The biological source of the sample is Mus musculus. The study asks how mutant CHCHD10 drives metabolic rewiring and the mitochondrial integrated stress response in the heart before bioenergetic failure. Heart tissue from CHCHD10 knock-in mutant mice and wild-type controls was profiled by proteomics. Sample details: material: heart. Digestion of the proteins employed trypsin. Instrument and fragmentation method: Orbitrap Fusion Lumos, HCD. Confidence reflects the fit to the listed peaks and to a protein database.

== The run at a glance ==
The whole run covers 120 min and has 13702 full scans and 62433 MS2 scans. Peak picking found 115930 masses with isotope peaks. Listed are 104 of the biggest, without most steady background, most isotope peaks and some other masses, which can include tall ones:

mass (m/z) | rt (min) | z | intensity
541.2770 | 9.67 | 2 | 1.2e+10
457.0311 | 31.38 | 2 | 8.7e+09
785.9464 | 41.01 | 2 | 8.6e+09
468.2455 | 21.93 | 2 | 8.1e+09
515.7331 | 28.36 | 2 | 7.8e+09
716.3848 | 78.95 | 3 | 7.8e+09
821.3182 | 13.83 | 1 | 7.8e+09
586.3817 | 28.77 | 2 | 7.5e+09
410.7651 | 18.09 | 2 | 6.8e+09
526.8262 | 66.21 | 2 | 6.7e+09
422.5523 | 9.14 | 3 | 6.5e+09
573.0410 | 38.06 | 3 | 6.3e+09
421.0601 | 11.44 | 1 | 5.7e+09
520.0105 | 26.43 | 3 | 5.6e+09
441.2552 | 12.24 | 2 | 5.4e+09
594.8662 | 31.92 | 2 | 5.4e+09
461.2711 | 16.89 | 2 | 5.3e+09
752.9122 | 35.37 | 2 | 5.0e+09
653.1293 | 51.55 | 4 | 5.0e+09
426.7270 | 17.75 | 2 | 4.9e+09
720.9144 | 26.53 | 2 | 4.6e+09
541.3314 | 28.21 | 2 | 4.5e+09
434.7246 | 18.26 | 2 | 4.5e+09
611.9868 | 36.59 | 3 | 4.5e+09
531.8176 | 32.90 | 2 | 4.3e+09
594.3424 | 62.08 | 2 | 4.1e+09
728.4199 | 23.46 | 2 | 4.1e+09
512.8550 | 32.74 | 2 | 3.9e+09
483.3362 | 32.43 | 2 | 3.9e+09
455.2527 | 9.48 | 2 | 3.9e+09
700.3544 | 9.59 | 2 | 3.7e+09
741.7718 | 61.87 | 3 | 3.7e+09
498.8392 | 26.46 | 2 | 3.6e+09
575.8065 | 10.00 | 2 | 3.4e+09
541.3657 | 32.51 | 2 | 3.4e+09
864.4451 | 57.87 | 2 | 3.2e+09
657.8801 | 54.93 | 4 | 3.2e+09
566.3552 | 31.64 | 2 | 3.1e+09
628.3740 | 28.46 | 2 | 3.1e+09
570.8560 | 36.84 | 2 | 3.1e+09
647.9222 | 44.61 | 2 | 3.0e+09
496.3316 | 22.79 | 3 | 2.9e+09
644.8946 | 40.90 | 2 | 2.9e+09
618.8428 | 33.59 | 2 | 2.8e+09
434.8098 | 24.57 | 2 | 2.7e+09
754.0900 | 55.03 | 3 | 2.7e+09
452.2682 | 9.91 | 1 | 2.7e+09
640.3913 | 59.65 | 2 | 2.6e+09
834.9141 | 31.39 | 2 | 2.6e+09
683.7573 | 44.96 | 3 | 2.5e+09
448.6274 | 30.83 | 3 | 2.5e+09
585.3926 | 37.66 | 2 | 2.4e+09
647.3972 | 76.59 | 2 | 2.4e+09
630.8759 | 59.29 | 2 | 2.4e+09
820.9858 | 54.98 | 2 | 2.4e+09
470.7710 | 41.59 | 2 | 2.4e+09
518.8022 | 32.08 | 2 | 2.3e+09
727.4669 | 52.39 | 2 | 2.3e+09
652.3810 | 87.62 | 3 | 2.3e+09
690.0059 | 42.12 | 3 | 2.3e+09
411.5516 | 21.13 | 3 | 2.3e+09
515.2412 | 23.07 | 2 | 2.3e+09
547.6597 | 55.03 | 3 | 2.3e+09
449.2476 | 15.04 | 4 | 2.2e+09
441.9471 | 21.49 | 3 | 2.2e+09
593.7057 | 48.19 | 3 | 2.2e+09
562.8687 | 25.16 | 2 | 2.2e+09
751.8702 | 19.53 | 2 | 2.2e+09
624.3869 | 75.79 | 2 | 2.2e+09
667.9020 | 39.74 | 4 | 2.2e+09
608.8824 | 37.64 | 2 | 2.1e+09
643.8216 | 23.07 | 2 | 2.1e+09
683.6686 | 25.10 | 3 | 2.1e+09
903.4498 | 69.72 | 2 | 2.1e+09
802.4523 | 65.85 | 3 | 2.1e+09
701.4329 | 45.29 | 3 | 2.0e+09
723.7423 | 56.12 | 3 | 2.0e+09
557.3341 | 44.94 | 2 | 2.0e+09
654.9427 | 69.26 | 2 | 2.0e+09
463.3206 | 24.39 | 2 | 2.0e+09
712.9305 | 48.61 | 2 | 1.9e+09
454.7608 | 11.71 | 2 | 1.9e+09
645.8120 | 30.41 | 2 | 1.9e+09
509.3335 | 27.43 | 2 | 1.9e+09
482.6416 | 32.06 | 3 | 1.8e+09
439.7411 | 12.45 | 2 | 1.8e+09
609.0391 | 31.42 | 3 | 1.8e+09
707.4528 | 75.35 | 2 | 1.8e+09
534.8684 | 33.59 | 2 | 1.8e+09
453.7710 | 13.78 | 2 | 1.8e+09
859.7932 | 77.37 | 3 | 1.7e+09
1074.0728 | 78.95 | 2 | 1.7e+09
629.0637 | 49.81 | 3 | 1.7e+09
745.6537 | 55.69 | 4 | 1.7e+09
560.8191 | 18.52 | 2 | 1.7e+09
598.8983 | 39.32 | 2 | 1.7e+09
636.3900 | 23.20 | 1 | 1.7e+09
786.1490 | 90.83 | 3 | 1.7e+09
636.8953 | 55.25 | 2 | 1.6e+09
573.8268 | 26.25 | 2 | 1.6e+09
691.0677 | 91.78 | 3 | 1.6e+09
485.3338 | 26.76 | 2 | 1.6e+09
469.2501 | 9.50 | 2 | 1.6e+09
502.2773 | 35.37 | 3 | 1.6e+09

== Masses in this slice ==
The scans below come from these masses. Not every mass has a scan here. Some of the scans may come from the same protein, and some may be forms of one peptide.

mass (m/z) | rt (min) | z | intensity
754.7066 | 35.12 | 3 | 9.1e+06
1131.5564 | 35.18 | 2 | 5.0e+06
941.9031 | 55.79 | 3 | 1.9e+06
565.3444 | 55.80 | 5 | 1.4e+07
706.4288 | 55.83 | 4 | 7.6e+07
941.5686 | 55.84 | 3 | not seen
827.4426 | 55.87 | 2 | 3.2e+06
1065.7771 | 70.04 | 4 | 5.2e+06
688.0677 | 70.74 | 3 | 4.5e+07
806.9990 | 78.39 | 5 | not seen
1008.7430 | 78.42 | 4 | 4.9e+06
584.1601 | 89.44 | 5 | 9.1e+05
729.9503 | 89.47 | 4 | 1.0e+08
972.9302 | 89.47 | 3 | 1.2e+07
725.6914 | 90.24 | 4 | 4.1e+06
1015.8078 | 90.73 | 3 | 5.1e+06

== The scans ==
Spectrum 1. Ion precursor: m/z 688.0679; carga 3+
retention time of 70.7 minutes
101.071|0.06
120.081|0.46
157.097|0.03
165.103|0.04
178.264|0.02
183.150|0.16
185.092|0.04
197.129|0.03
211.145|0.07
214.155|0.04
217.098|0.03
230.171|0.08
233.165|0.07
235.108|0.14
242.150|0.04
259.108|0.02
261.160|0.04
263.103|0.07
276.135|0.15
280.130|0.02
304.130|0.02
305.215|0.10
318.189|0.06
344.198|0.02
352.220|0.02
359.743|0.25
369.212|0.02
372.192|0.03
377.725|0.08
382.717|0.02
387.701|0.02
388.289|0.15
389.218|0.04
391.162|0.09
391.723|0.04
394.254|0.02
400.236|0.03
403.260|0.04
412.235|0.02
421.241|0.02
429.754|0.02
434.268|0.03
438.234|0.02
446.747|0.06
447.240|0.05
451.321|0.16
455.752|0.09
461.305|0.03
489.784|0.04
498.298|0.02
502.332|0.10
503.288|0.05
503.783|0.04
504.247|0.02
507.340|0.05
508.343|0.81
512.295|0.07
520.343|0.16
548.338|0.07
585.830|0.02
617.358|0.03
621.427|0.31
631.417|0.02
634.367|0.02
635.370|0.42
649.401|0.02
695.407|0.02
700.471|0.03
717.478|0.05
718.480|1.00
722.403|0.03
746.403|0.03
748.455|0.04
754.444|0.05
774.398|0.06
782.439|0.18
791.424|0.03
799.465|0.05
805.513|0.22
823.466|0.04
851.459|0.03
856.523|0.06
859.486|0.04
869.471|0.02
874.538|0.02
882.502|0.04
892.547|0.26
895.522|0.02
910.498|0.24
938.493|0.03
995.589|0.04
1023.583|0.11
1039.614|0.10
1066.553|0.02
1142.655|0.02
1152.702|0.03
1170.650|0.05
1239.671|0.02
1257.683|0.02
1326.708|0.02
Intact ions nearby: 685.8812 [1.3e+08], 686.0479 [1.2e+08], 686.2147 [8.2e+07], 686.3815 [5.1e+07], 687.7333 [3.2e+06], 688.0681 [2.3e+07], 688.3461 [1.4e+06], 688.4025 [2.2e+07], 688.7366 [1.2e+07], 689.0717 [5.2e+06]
Ion assignments: {"451.321": "y1 +K(+304.21)", "508.343": "y2 +G", "621.427": "y3 +L", "718.480": "y4 +P", "359.743": "y4²⁺", "805.513": "y5 +S", "403.260": "y5²⁺", "892.547": "y6 +S", "1039.614": "y7 +F", "1152.702": "y8 +L", "520.343": "b2 +SK(+304.21)", "635.370": "b3 +D", "318.189": "b3²⁺", "782.439": "b4 +F", "391.723": "b4²⁺", "910.498": "b5 +Q", "455.752": "b5²⁺", "1023.583": "b6 +L", "512.295": "b6²⁺", "1170.650": "b7 +F", "585.830": "b7²⁺", "1257.683": "b8 +S", "700.471": "y4-H2O", "394.254": "y5-H2O²⁺", "874.538": "y6-H2O", "502.332": "b2-H2O", "617.358": "b3-H2O", "382.717": "b4-H2O²⁺", "446.747": "b5-H2O²⁺", "447.240": "b5-NH3²⁺", "503.288": "b6-H2O²⁺", "503.783": "b6-NH3²⁺", "1239.671": "b8-H2O", "1326.708": "b9-H2O", "754.444": "a4", "882.502": "a5", "995.589": "a6", "1142.655": "a7", "157.097": "int. SP-CO", "183.150": "int. PL-CO", "185.092": "int. SP", "211.145": "int. PL", "214.155": "int. QL-CO", "217.098": "int. FS-H2O", "233.165": "int. LF-CO", "235.108": "int. FS", "242.150": "int. QL", "261.160": "int. LF", "263.103": "int. DF", "276.135": "int. FQ", "389.218": "int. FQL", "391.162": "int. DFQ", "504.247": "int. DFQL", "548.338": "int. K(+304.21)D", "695.407": "int. K(+304.21)DF", "823.466": "int. K(+304.21)DFQ", "101.071": "imm Q", "120.081": "imm F", "305.215": "intact tag"}
Leading candidate: SK(+304.21)DFQLFSSPLGK(+304.21), probability 0.99

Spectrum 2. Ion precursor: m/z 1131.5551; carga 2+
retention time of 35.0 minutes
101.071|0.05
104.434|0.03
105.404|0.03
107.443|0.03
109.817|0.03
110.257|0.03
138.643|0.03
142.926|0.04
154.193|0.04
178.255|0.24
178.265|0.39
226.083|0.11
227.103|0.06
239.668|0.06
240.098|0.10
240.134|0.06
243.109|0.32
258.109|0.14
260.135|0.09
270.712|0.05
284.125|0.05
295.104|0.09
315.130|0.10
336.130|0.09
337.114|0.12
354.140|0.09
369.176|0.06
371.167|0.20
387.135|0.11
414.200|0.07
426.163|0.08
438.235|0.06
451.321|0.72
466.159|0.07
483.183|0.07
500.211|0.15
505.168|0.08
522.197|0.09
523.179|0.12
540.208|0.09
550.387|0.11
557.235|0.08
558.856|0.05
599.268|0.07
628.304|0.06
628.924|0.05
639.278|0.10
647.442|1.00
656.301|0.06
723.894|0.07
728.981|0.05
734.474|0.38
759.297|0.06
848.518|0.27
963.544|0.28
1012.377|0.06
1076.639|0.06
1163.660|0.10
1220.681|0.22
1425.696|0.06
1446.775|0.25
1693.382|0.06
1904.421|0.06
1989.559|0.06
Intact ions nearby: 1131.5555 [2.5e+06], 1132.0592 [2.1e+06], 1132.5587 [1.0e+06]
Ion assignments: {"451.321": "y1 +K(+304.21)", "550.387": "y2 +V", "647.442": "y3 +P", "734.474": "y4 +S", "848.518": "y5 +N", "963.544": "y6 +D", "1163.660": "y8 +SI", "1220.681": "y9 +G", "1446.775": "y11 +PE", "723.894": "y11²⁺", "243.109": "b2 +NQ", "371.167": "b3 +Q", "500.211": "b4 +E", "557.235": "b5 +G", "656.301": "b6 +V", "226.083": "b2-NH3", "354.140": "b3-NH3", "483.183": "b4-NH3", "540.208": "b5-NH3", "639.278": "b6-NH3", "628.304": "a6", "227.103": "int. PE", "240.098": "int. QE-H2O", "258.109": "int. QE", "284.125": "int. PEG", "315.130": "int. QEG", "387.135": "int. C(+57.02)PE", "414.200": "int. QEGV", "599.268": "int. PEGSID", "101.071": "imm Q"}
Leading candidate: NQQEGVC(+57.02)PEGSIDNSPVK(+304.21), probability 0.99

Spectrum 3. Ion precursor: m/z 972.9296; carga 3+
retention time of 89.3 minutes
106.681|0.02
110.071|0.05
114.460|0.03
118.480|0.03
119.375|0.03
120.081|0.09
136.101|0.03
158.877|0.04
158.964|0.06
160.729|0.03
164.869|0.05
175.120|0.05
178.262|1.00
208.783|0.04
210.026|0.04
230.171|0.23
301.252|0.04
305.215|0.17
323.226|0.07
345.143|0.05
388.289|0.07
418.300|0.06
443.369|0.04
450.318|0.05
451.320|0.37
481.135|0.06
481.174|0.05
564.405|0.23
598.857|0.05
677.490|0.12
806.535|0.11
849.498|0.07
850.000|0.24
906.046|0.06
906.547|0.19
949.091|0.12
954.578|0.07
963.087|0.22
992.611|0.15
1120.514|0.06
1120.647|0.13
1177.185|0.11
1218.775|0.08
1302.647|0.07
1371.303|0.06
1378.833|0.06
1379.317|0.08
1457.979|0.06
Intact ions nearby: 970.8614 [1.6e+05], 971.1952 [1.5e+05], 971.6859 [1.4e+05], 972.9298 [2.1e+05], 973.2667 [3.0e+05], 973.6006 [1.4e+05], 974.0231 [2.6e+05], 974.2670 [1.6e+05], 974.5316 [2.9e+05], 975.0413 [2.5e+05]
Ion assignments: {"451.320": "y1 +K(+304.21)", "564.405": "y2 +L", "677.490": "y3 +I", "806.535": "y4 +E", "992.611": "y5 +W", "1218.775": "y7 +LI", "850.000": "b7²⁺", "906.547": "b8²⁺ +L", "963.087": "b9²⁺ +I", "1120.647": "b11²⁺ +WE", "1177.185": "b12²⁺ +I", "954.578": "b9-NH3²⁺", "305.215": "intact tag"}
Leading candidate: (+304.21)-K(+304.21)NNGK(+304.21)EDLIWEILK(+304.21), probability 0.99

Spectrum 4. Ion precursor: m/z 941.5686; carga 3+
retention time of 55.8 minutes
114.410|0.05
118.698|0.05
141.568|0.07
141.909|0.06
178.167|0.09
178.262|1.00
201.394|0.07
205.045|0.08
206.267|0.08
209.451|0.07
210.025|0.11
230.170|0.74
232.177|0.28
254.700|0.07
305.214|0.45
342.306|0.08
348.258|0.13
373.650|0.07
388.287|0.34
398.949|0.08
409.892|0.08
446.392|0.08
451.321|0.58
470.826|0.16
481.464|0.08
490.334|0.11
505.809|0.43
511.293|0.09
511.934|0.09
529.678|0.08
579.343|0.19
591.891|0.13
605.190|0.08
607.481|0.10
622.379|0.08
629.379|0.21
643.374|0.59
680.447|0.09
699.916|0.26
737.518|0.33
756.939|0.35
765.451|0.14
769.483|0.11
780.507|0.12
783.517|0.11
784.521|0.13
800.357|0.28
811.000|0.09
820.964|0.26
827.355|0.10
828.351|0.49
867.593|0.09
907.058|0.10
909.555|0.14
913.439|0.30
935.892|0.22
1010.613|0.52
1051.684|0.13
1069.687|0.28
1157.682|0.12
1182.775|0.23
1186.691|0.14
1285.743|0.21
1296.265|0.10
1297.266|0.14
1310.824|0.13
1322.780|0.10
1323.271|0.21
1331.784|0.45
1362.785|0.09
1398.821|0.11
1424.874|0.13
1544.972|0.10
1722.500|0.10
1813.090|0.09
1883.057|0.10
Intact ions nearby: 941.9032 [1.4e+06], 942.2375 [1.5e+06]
Ion assignments: {"451.321": "y1 +K(+304.21)", "470.826": "y3²⁺ +GK(+304.21)", "1069.687": "y4 +E", "1182.775": "y5 +L", "591.891": "y5²⁺", "1310.824": "y6 +Q", "1424.874": "y7 +N", "769.483": "y8²⁺ +L", "1813.090": "y10 +FQ", "737.518": "b1 +(+304.21)-K(+304.21)", "1010.613": "b4 +GTD", "505.809": "b4²⁺", "1157.682": "b5 +F", "579.343": "b5²⁺", "1285.743": "b6 +Q", "643.374": "b6²⁺", "1398.821": "b7 +L", "699.916": "b7²⁺", "756.939": "b8²⁺ +N", "820.964": "b9²⁺ +Q", "1883.057": "b11 +LE", "1186.691": "b13²⁺ +GK(+304.21)", "1051.684": "y4-H2O", "867.593": "a3", "935.892": "prec-NH3³⁺", "490.334": "int. GK(+304.21)", "305.214": "intact tag"}
Leading candidate: (+304.21)-K(+304.21)GTDFQLNQLEGK(+304.21)K(+304.21), probability 0.99

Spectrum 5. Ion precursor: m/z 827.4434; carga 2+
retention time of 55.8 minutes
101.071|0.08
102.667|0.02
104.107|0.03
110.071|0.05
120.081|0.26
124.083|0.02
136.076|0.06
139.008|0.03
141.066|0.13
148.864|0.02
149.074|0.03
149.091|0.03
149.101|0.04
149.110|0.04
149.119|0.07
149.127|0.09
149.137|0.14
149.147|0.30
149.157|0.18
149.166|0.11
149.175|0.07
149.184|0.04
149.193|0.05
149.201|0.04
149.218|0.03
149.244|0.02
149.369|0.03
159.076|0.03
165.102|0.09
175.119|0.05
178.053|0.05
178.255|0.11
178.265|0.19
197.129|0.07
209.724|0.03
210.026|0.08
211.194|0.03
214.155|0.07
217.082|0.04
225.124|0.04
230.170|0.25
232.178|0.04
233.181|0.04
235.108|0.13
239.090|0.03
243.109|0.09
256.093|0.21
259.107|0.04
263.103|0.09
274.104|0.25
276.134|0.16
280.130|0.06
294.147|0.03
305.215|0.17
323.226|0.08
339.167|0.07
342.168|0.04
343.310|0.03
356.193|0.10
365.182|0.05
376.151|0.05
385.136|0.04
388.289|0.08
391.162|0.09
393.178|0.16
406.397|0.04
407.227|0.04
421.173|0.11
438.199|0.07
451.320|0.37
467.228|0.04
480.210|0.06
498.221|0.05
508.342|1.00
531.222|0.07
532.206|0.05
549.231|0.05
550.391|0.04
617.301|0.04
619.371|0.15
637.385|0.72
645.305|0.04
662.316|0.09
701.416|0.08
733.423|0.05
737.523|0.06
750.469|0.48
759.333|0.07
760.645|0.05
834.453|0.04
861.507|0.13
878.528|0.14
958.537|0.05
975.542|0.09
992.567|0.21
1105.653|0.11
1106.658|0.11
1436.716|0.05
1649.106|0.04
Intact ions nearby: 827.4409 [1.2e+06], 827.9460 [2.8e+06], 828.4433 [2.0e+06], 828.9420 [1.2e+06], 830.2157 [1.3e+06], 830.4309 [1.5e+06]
Ion assignments: {"451.320": "y1 +K(+304.21)", "508.342": "y2 +G", "637.385": "y3 +E", "750.469": "y4 +L", "878.528": "y5 +Q", "992.567": "y6 +N", "1105.653": "y7 +L", "159.076": "b2 +GT", "274.104": "b3 +D", "421.173": "b4 +F", "549.231": "b5 +Q", "662.316": "b6 +L", "619.371": "y3-H2O", "861.507": "y5-NH3", "975.542": "y6-NH3", "141.066": "b2-H2O", "256.093": "b3-H2O", "531.222": "b5-H2O", "532.206": "b5-NH3", "759.333": "b7-NH3", "393.178": "a4", "217.082": "int. TD", "235.108": "int. DF-CO", "243.109": "int. NQ", "263.103": "int. DF", "276.134": "int. FQ", "356.193": "int. QLN", "391.162": "int. DFQ", "101.071": "imm Q", "120.081": "imm F", "305.215": "intact tag", "1106.658": "y7 iso1"}
Leading candidate: GTDFQLNQLEGK(+304.21), probability 0.99

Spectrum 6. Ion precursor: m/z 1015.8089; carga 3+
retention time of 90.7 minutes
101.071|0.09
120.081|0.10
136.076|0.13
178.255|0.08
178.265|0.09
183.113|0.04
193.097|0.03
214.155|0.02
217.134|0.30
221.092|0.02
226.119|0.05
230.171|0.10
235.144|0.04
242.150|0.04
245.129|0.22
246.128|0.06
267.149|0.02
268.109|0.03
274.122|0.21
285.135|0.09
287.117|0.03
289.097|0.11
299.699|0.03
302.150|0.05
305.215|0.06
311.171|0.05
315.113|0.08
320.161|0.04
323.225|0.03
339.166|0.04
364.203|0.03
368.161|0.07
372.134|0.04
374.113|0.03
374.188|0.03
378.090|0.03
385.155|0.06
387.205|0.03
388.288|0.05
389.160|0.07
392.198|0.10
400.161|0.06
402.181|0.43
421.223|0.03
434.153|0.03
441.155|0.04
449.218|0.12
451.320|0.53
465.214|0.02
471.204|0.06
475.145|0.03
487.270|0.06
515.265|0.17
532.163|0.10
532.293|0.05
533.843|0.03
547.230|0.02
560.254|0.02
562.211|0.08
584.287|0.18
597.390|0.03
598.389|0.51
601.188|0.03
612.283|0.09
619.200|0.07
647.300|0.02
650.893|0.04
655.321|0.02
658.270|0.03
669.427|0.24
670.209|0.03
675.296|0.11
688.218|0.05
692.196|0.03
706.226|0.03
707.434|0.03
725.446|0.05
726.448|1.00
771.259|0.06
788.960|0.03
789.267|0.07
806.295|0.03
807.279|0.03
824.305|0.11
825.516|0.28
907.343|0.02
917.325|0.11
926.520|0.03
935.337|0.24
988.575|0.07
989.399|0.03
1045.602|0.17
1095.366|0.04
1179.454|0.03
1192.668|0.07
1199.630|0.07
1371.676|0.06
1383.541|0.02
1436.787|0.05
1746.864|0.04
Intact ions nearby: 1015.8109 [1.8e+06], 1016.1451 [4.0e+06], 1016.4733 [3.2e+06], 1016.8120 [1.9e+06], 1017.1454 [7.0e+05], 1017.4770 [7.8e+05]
Ion assignments: {"451.320": "y1 +K(+304.21)", "598.389": "y2 +F", "299.699": "y2²⁺", "669.427": "y3 +A", "726.448": "y4 +G", "825.516": "y5 +V", "988.575": "y6 +Y", "1045.602": "y7 +G", "1192.668": "y8 +F", "1436.787": "y10 +PF", "274.122": "b2 +LC(+57.02)", "402.181": "b3 +Q", "515.265": "b4 +L", "675.296": "b5 +C(+57.02)", "989.399": "b8 +PGC(+57.02)", "385.155": "b3-NH3", "658.270": "b5-NH3", "246.128": "a2", "374.188": "a3", "487.270": "a4", "647.300": "a5", "193.097": "int. GY-CO", "214.155": "int. QL-CO", "217.134": "int. PF-CO", "221.092": "int. GY", "226.119": "int. QP", "242.150": "int. QL", "245.129": "int. PF", "289.097": "int. C(+57.02)Q", "315.113": "int. C(+57.02)PG", "320.161": "int. GYV", "368.161": "int. FGY", "372.134": "int. PGC(+57.02)G", "378.090": "int. C(+57.02)GC(+57.02)", "392.198": "int. PFF", "449.218": "int. PFFG", "475.145": "int. C(+57.02)PGC(+57.02)", "532.163": "int. PGC(+57.02)GC(+57.02)", "562.211": "int. C(+57.02)QLC(+57.02)", "612.283": "int. PFFGY", "619.200": "int. PGC(+57.02)GC(+57.02)S", "101.071": "imm Q", "120.081": "imm F", "136.076": "imm Y", "305.215": "intact tag"}
Leading candidate: LC(+57.02)QLC(+57.02)PGC(+57.02)GC(+57.02)SSTQPFFGYVGAFK(+304.21), probability 0.99

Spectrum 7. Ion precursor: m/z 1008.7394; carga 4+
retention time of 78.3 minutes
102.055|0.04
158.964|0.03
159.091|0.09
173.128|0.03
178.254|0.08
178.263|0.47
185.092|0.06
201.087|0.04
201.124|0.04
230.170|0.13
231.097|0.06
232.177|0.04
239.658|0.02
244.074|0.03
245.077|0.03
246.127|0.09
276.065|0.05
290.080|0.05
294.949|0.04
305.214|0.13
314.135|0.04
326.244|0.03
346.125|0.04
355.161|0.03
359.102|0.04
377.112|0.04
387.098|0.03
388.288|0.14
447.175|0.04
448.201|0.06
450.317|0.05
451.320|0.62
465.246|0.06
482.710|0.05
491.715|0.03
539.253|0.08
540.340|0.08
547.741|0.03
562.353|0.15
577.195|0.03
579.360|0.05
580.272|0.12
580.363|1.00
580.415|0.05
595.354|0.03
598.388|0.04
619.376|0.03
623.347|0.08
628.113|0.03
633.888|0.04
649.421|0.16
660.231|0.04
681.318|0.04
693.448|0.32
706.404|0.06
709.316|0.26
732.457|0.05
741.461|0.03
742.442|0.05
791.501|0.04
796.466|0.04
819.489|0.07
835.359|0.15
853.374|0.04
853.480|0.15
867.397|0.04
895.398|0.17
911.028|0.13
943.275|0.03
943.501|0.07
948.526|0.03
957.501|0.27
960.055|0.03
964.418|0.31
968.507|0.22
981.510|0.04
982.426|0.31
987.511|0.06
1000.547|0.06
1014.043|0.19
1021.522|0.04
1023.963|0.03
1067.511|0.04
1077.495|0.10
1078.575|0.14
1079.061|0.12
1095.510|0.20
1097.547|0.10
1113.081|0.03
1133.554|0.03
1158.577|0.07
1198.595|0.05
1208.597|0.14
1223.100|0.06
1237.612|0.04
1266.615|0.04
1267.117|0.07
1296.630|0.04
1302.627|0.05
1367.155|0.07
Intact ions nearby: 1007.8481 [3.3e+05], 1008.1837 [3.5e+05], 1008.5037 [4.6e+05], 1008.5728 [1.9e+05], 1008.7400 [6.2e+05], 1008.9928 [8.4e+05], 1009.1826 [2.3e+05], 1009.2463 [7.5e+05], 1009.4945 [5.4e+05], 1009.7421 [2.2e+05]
Ion assignments: {"451.320": "y1 +K(+304.21)", "580.363": "y2 +E", "693.448": "y3 +I", "853.480": "y4 +C(+57.02)", "968.507": "y5 +D", "1097.547": "y6 +E", "1198.595": "y7 +T", "465.246": "b1 +(+304.21)-C(+57.02)", "580.272": "b2 +D", "709.316": "b3 +E", "895.398": "b4 +W", "982.426": "b5 +S", "1095.510": "b6 +I", "1208.597": "b7 +I", "957.501": "b11²⁺", "1014.043": "b12²⁺ +I", "1158.577": "b14²⁺ +EC(+57.02)", "1223.100": "b15²⁺ +E", "1266.615": "b16²⁺ +S", "562.353": "y2-H2O", "1267.117": "y16-NH3²⁺", "964.418": "b5-H2O", "1077.495": "b6-H2O", "681.318": "a3", "867.397": "a4", "1067.511": "a6", "173.128": "int. SI-CO", "201.087": "int. AE", "201.124": "int. SI", "231.097": "int. ET", "245.077": "int. DE", "276.065": "int. DC(+57.02)", "290.080": "int. EC(+57.02)", "346.125": "int. TED", "359.102": "int. C(+57.02)ES-H2O", "377.112": "int. C(+57.02)ES", "447.175": "int. TTED", "619.376": "int. EGK(+304.21)", "706.404": "int. SEGK(+304.21)", "732.457": "int. EGK(+304.21)I", "102.055": "imm E", "159.091": "imm W", "305.214": "intact tag"}
Leading candidate: (+304.21)-C(+57.02)DEWSIISEGK(+304.21)IEC(+57.02)ESAETTEDC(+57.02)IEK(+304.21) via the M+1 peak, probability 0.99

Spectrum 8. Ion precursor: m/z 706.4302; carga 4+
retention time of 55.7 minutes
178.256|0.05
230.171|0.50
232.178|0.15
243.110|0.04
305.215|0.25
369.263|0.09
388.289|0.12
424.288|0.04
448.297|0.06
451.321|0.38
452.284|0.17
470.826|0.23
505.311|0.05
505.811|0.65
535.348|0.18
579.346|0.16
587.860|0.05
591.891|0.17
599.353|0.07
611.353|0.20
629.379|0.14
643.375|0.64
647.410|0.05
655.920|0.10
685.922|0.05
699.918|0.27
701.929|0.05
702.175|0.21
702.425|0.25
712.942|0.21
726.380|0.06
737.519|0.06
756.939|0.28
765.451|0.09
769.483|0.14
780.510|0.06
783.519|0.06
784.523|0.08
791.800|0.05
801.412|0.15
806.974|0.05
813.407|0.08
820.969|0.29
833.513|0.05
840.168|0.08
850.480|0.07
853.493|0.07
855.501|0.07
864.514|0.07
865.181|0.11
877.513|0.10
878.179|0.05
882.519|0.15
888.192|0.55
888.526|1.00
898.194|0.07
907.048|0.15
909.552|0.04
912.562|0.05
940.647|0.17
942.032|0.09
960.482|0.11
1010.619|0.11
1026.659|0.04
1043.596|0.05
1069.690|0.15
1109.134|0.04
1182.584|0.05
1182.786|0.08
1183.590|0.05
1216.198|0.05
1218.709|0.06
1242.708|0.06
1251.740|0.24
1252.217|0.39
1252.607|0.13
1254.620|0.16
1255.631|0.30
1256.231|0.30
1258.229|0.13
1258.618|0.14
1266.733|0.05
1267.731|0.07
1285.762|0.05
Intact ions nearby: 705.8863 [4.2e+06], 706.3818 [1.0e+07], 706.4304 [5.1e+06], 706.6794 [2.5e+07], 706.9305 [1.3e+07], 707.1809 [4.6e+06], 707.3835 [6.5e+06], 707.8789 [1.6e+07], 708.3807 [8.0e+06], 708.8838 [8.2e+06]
The same neutral mass as scan 4, at another charge and at about the same time. The peaks in common include scan 4's b7²⁺, b8²⁺, b9²⁺, y1, y3²⁺, y4, y5²⁺ and y8²⁺.
Ion assignments: {"451.321": "y1 +K(+304.21)", "940.647": "y3 +GK(+304.21)", "470.826": "y3²⁺", "1069.690": "y4 +E", "535.348": "y4²⁺", "591.891": "y5²⁺ +L", "655.920": "y6²⁺ +Q", "712.942": "y7²⁺ +N", "769.483": "y8²⁺ +L", "833.513": "y9²⁺ +Q", "907.048": "y10²⁺ +F", "1043.596": "y13²⁺ +GTD", "737.519": "b1 +(+304.21)-K(+304.21)", "369.263": "b1²⁺", "448.297": "b3²⁺ +GT", "1010.619": "b4 +D", "505.811": "b4²⁺", "579.346": "b5²⁺ +F", "643.375": "b6²⁺ +Q", "699.918": "b7²⁺ +L", "756.939": "b8²⁺ +N", "820.969": "b9²⁺ +Q", "877.513": "b10²⁺ +L", "942.032": "b11²⁺ +E", "647.410": "y6-NH3²⁺", "1267.731": "b6-H2O", "701.929": "prec-H2O⁴⁺", "702.175": "prec-NH3⁴⁺", "243.110": "int. NQ", "305.215": "intact tag", "702.425": "prec-NH3⁴⁺ iso1"}
Leading candidate: (+304.21)-K(+304.21)GTDFQLNQLEGK(+304.21)K(+304.21), probability 0.99

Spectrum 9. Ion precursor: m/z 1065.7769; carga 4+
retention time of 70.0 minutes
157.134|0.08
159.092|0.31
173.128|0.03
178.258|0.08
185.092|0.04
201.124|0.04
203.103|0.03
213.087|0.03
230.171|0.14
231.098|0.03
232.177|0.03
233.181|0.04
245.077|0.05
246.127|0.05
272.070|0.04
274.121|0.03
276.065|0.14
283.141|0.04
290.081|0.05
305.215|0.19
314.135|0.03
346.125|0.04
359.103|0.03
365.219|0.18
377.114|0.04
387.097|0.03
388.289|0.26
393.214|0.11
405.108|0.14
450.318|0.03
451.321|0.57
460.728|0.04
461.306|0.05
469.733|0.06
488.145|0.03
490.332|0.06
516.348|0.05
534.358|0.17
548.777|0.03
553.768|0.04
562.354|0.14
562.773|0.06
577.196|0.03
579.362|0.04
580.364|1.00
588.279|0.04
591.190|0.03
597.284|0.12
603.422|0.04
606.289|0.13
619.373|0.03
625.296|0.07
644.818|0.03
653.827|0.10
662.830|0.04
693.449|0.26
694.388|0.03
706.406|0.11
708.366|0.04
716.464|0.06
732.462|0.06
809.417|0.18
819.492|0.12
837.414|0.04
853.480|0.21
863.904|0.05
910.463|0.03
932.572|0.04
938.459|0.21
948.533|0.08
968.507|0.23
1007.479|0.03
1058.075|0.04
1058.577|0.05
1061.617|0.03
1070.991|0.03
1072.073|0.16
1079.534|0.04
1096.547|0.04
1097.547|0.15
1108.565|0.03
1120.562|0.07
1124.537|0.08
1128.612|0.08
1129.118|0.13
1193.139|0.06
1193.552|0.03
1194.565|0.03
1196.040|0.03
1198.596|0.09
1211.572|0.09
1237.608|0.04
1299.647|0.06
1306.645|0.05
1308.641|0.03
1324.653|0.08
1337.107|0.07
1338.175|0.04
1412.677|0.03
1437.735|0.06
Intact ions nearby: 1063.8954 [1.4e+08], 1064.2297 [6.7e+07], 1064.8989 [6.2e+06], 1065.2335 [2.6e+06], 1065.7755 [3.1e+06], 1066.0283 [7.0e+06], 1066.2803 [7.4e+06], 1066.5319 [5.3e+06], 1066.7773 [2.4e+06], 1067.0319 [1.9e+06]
Ion assignments: {"451.321": "y1 +K(+304.21)", "580.364": "y2 +E", "693.449": "y3 +I", "853.480": "y4 +C(+57.02)", "968.507": "y5 +D", "1097.547": "y6 +E", "1198.596": "y7 +T", "1299.647": "y8 +T", "534.358": "b2 +TK(+304.21)", "694.388": "b3 +C(+57.02)", "809.417": "b4 +D", "938.459": "b5 +E", "469.733": "b5²⁺", "1124.537": "b6 +W", "562.773": "b6²⁺", "1211.572": "b7 +S", "606.289": "b7²⁺", "1324.653": "b8 +I", "662.830": "b8²⁺", "1437.735": "b9 +I", "1072.073": "b13²⁺", "1128.612": "b14²⁺ +I", "1193.139": "b15²⁺ +E", "562.354": "y2-H2O", "1079.534": "y6-H2O", "516.348": "b2-H2O", "460.728": "b5-H2O²⁺", "553.768": "b6-H2O²⁺", "1193.552": "b7-H2O", "597.284": "b7-H2O²⁺", "1306.645": "b8-H2O", "653.827": "b8-H2O²⁺", "910.463": "a5", "1096.547": "a6", "173.128": "int. SI-CO", "185.092": "int. TT-H2O", "201.124": "int. SI", "203.103": "int. TT", "213.087": "int. ET-H2O", "231.098": "int. ET", "245.077": "int. DE", "272.070": "int. EC(+57.02)-H2O", "274.121": "int. WS", "276.065": "int. C(+57.02)D", "290.081": "int. EC(+57.02)", "346.125": "int. TED", "359.103": "int. C(+57.02)ES-H2O", "377.114": "int. C(+57.02)ES", "387.097": "int. C(+57.02)DE-H2O", "405.108": "int. C(+57.02)DE", "490.332": "int. GK(+304.21)", "591.190": "int. C(+57.02)DEW", "619.373": "int. EGK(+304.21)", "706.406": "int. SEGK(+304.21)", "708.366": "int. K(+304.21)C(+57.02)D", "732.462": "int. EGK(+304.21)I", "837.414": "int. K(+304.21)C(+57.02)DE", "159.092": "imm W", "305.215": "intact tag", "1129.118": "b14²⁺ iso1", "1194.565": "b7-H2O iso1"}
Leading candidate: TK(+304.21)C(+57.02)DEWSIISEGK(+304.21)IEC(+57.02)ESAETTEDC(+57.02)IEK(+304.21), probability 0.95

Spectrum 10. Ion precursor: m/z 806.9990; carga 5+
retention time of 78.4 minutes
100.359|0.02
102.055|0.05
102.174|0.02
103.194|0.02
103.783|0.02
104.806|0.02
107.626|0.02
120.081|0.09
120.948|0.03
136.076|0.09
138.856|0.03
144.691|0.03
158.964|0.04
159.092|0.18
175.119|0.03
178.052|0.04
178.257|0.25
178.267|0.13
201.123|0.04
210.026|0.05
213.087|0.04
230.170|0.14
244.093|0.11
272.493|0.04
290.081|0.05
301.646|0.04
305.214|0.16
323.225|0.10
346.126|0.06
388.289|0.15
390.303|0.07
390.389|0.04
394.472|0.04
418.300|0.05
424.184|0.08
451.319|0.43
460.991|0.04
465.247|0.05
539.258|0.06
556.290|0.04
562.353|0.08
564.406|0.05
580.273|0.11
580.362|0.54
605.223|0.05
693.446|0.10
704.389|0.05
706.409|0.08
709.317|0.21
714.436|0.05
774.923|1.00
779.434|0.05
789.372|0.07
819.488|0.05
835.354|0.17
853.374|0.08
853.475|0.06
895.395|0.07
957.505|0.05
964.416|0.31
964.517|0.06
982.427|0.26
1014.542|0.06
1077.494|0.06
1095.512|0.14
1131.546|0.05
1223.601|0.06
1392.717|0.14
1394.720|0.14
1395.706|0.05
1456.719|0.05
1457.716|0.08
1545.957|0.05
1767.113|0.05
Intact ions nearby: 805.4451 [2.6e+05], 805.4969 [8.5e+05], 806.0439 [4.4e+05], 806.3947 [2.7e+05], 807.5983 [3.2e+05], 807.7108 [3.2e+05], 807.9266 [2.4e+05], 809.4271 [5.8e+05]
Against scan 9, the neutral mass is about 229.12 Da lighter. Recurring here: that scan's y1, y2, y3 and y4. Shifted by that mass, divided by the ion's charge: that scan's b8 to 1095.512 (b6 here), b13²⁺ to 957.505 (b11²⁺ here).
Ion assignments: {"451.319": "y1 +K(+304.21)", "580.362": "y2 +E", "693.446": "y3 +I", "853.475": "y4 +C(+57.02)", "465.247": "b1 +(+304.21)-C(+57.02)", "580.273": "b2 +D", "709.317": "b3 +E", "895.395": "b4 +W", "982.427": "b5 +S", "1095.512": "b6 +I", "957.505": "b11²⁺", "562.353": "y2-H2O", "964.416": "b5-H2O", "1077.494": "b6-H2O", "346.126": "int. TED", "706.409": "int. SEGK(+304.21)", "102.055": "imm E", "159.092": "imm W", "305.214": "intact tag"}
Leading candidate: (+304.21)-C(+57.02)DEWSIISEGK(+304.21)IEC(+57.02)ESAETTEDC(+57.02)IEK(+304.21), probability 0.90

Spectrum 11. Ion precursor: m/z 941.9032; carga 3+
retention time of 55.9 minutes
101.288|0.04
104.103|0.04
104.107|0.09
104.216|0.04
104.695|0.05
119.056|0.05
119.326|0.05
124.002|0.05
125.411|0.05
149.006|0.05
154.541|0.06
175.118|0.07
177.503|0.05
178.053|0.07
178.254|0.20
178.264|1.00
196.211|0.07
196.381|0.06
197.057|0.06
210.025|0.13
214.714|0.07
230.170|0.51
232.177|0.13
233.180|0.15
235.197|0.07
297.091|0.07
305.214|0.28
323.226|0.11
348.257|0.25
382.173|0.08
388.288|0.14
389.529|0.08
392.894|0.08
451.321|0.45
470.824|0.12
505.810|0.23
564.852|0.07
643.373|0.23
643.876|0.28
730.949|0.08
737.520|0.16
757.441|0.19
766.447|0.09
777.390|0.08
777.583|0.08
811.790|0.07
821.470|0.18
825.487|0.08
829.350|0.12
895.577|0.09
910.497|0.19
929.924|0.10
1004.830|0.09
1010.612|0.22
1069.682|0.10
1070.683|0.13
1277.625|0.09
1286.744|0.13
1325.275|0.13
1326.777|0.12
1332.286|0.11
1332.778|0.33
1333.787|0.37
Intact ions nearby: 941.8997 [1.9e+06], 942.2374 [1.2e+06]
Ion assignments: {"451.321": "y1 +K(+304.21)", "470.824": "y3²⁺ +GK(+304.21)", "1069.682": "y4 +E", "737.520": "b1 +(+304.21)-K(+304.21)", "895.577": "b3 +GT", "1010.612": "b4 +D", "505.810": "b4²⁺", "643.373": "b6²⁺ +FQ", "305.214": "intact tag", "643.876": "b6²⁺ iso1", "1070.683": "y4 iso1"}
Leading candidate: (+304.21)-K(+304.21)GTDFQLNQLEGK(+304.21)K(+304.21) via the M+1 peak, probability 0.70 or (+304.21)-K(+304.21)GTDFQLN(+0.98)QLEGK(+304.21)K(+304.21), probability 0.20 or (+304.21)-K(+304.21)GTDFQ(+0.98)LNQLEGK(+304.21)K(+304.21), probability 0.05

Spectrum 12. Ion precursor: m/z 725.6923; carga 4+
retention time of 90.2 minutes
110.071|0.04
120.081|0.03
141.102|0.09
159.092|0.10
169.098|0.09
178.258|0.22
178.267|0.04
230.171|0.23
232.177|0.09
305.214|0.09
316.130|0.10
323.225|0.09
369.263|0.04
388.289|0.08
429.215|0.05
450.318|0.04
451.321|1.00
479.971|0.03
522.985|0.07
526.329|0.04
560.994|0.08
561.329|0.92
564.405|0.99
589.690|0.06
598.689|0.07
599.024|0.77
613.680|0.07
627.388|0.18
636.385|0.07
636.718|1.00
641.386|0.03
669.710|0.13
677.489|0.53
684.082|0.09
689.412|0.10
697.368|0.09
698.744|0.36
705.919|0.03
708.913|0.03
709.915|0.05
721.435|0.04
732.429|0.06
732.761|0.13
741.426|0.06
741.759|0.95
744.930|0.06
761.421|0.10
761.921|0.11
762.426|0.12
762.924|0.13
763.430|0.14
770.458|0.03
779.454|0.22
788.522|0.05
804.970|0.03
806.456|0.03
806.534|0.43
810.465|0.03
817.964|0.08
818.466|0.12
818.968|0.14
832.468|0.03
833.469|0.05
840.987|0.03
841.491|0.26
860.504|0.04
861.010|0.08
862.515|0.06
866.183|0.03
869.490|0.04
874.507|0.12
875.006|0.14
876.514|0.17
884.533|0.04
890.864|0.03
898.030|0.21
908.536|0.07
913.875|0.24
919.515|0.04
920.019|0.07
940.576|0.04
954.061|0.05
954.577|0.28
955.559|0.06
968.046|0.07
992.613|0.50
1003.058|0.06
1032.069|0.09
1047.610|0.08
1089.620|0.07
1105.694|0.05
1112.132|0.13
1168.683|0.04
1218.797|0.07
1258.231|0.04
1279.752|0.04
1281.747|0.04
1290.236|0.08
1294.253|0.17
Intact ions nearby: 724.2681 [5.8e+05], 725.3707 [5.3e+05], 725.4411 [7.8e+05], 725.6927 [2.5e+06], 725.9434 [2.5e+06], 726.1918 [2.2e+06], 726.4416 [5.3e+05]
Ion assignments: {"451.321": "y1 +K(+304.21)", "564.405": "y2 +L", "677.489": "y3 +I", "806.534": "y4 +E", "992.613": "y5 +W", "1105.694": "y6 +I", "689.412": "y12³⁺", "369.263": "b1²⁺ +(+304.21)-K(+304.21)", "479.971": "b5³⁺", "522.985": "b6³⁺ +E", "841.491": "b7²⁺ +D", "561.329": "b7³⁺", "898.030": "b8²⁺ +L", "599.024": "b8³⁺", "954.577": "b9²⁺ +I", "636.718": "b9³⁺", "1047.610": "b10²⁺ +W", "698.744": "b10³⁺", "1112.132": "b11²⁺ +E", "741.759": "b11³⁺", "1168.683": "b12²⁺ +I", "779.454": "b12³⁺", "788.522": "y4-H2O", "721.435": "prec-NH3⁴⁺", "316.130": "int. WE", "429.215": "int. IWE", "159.092": "imm W", "305.214": "intact tag"}
Leading candidate: (+304.21)-K(+304.21)N(-17.03)NGK(+304.21)EDLIWEILK(+304.21), probability 0.35 or (+304.21)-K(+304.21)NN(-17.03)GK(+304.21)EDLIWEILK(+304.21), probability 0.35

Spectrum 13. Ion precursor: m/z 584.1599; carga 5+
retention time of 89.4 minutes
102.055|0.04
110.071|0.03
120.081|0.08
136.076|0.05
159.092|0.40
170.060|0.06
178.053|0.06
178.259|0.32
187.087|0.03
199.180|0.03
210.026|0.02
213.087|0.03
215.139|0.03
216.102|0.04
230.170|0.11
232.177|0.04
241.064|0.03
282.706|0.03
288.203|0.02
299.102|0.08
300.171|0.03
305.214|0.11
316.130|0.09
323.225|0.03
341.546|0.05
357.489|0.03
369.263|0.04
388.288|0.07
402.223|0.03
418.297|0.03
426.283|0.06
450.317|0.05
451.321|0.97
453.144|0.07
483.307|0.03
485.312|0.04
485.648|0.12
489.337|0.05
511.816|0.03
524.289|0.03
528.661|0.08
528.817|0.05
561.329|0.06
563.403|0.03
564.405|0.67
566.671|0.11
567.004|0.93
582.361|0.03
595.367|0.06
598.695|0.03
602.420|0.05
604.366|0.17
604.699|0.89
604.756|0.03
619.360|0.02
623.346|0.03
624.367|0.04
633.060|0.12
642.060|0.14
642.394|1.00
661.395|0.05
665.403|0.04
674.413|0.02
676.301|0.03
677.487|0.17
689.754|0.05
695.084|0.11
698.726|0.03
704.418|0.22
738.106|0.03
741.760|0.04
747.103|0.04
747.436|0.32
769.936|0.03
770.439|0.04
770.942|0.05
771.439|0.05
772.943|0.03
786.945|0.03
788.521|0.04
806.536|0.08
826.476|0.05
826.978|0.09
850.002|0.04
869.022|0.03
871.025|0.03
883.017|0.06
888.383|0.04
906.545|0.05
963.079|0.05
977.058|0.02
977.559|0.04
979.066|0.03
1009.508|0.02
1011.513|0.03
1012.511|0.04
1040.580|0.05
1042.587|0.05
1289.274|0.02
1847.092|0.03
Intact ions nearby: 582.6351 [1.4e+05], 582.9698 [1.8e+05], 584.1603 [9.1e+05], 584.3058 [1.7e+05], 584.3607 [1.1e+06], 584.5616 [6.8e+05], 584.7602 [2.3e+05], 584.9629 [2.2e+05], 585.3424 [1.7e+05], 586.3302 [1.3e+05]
The same neutral mass as scan 3, in a different charge state and at about the same time. Shared peaks include that scan's b7²⁺, b8²⁺, b9²⁺, y1, y2, y3 and y4.
Ion assignments: {"451.321": "y1 +K(+304.21)", "564.405": "y2 +L", "282.706": "y2²⁺", "677.487": "y3 +I", "806.536": "y4 +E", "369.263": "b1²⁺ +(+304.21)-K(+304.21)", "426.283": "b2²⁺ +N", "483.307": "b3²⁺ +N", "511.816": "b4²⁺ +G", "485.648": "b5³⁺ +K(+304.21)", "528.661": "b6³⁺ +E", "850.002": "b7²⁺ +D", "567.004": "b7³⁺", "906.545": "b8²⁺ +L", "604.699": "b8³⁺", "963.079": "b9²⁺ +I", "642.394": "b9³⁺", "704.418": "b10³⁺ +W", "747.436": "b11³⁺ +E", "788.521": "y4-H2O", "300.171": "int. IW", "316.130": "int. WE", "102.055": "imm E", "159.092": "imm W", "305.214": "intact tag"}
Leading candidate: (+304.21)-K(+304.21)NNGK(+304.21)EDLIWEILK(+304.21), probability 0.99

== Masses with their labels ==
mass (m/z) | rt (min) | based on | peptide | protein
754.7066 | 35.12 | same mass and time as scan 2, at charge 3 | NQQEGVC(+57.02)PEGSIDNSPVK(+304.21) | Tf
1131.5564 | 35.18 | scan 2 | NQQEGVC(+57.02)PEGSIDNSPVK(+304.21) | Tf
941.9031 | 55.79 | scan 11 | (+304.21)-K(+304.21)GTDFQLNQLEGK(+304.21)K(+304.21) via the M+1 peak (uncertain) | Tf
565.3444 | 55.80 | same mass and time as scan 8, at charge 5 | (+304.21)-K(+304.21)GTDFQLNQLEGK(+304.21)K(+304.21) | Tf
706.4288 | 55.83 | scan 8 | (+304.21)-K(+304.21)GTDFQLNQLEGK(+304.21)K(+304.21) | Tf
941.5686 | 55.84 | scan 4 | (+304.21)-K(+304.21)GTDFQLNQLEGK(+304.21)K(+304.21) | Tf
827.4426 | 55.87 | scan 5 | GTDFQLNQLEGK(+304.21) | Tf
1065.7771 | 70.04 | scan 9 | TK(+304.21)C(+57.02)DEWSIISEGK(+304.21)IEC(+57.02)ESAETTEDC(+57.02)IEK(+304.21) | Tf
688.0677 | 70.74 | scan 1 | SK(+304.21)DFQLFSSPLGK(+304.21) | Tf
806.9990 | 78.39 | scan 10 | (+304.21)-C(+57.02)DEWSIISEGK(+304.21)IEC(+57.02)ESAETTEDC(+57.02)IEK(+304.21) | Tf
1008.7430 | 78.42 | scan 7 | (+304.21)-C(+57.02)DEWSIISEGK(+304.21)IEC(+57.02)ESAETTEDC(+57.02)IEK(+304.21) via the M+1 peak | Tf
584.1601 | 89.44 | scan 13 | (+304.21)-K(+304.21)NNGK(+304.21)EDLIWEILK(+304.21) | Tf
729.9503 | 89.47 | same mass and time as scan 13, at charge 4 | (+304.21)-K(+304.21)NNGK(+304.21)EDLIWEILK(+304.21) | Tf
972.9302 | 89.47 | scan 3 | (+304.21)-K(+304.21)NNGK(+304.21)EDLIWEILK(+304.21) | Tf
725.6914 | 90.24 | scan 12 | (+304.21)-K(+304.21)N(-17.03)NGK(+304.21)EDLIWEILK(+304.21) (only a guess) | Tf, if the peptide is right
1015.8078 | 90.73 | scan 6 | LC(+57.02)QLC(+57.02)PGC(+57.02)GC(+57.02)SSTQPFFGYVGAFK(+304.21) | Tf

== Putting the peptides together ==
- Scans 1, 2, 3, 4, 5, 6, 7, 8, 9, 10, 11 and 13: 8 peptides of Serotransferrin (Tf, Q921I1). These scans cover residues 122-135, 189-212, 274-287, 298-310, 344-361 and 371-398 of its 697 residues. Scan 12 may belong here too.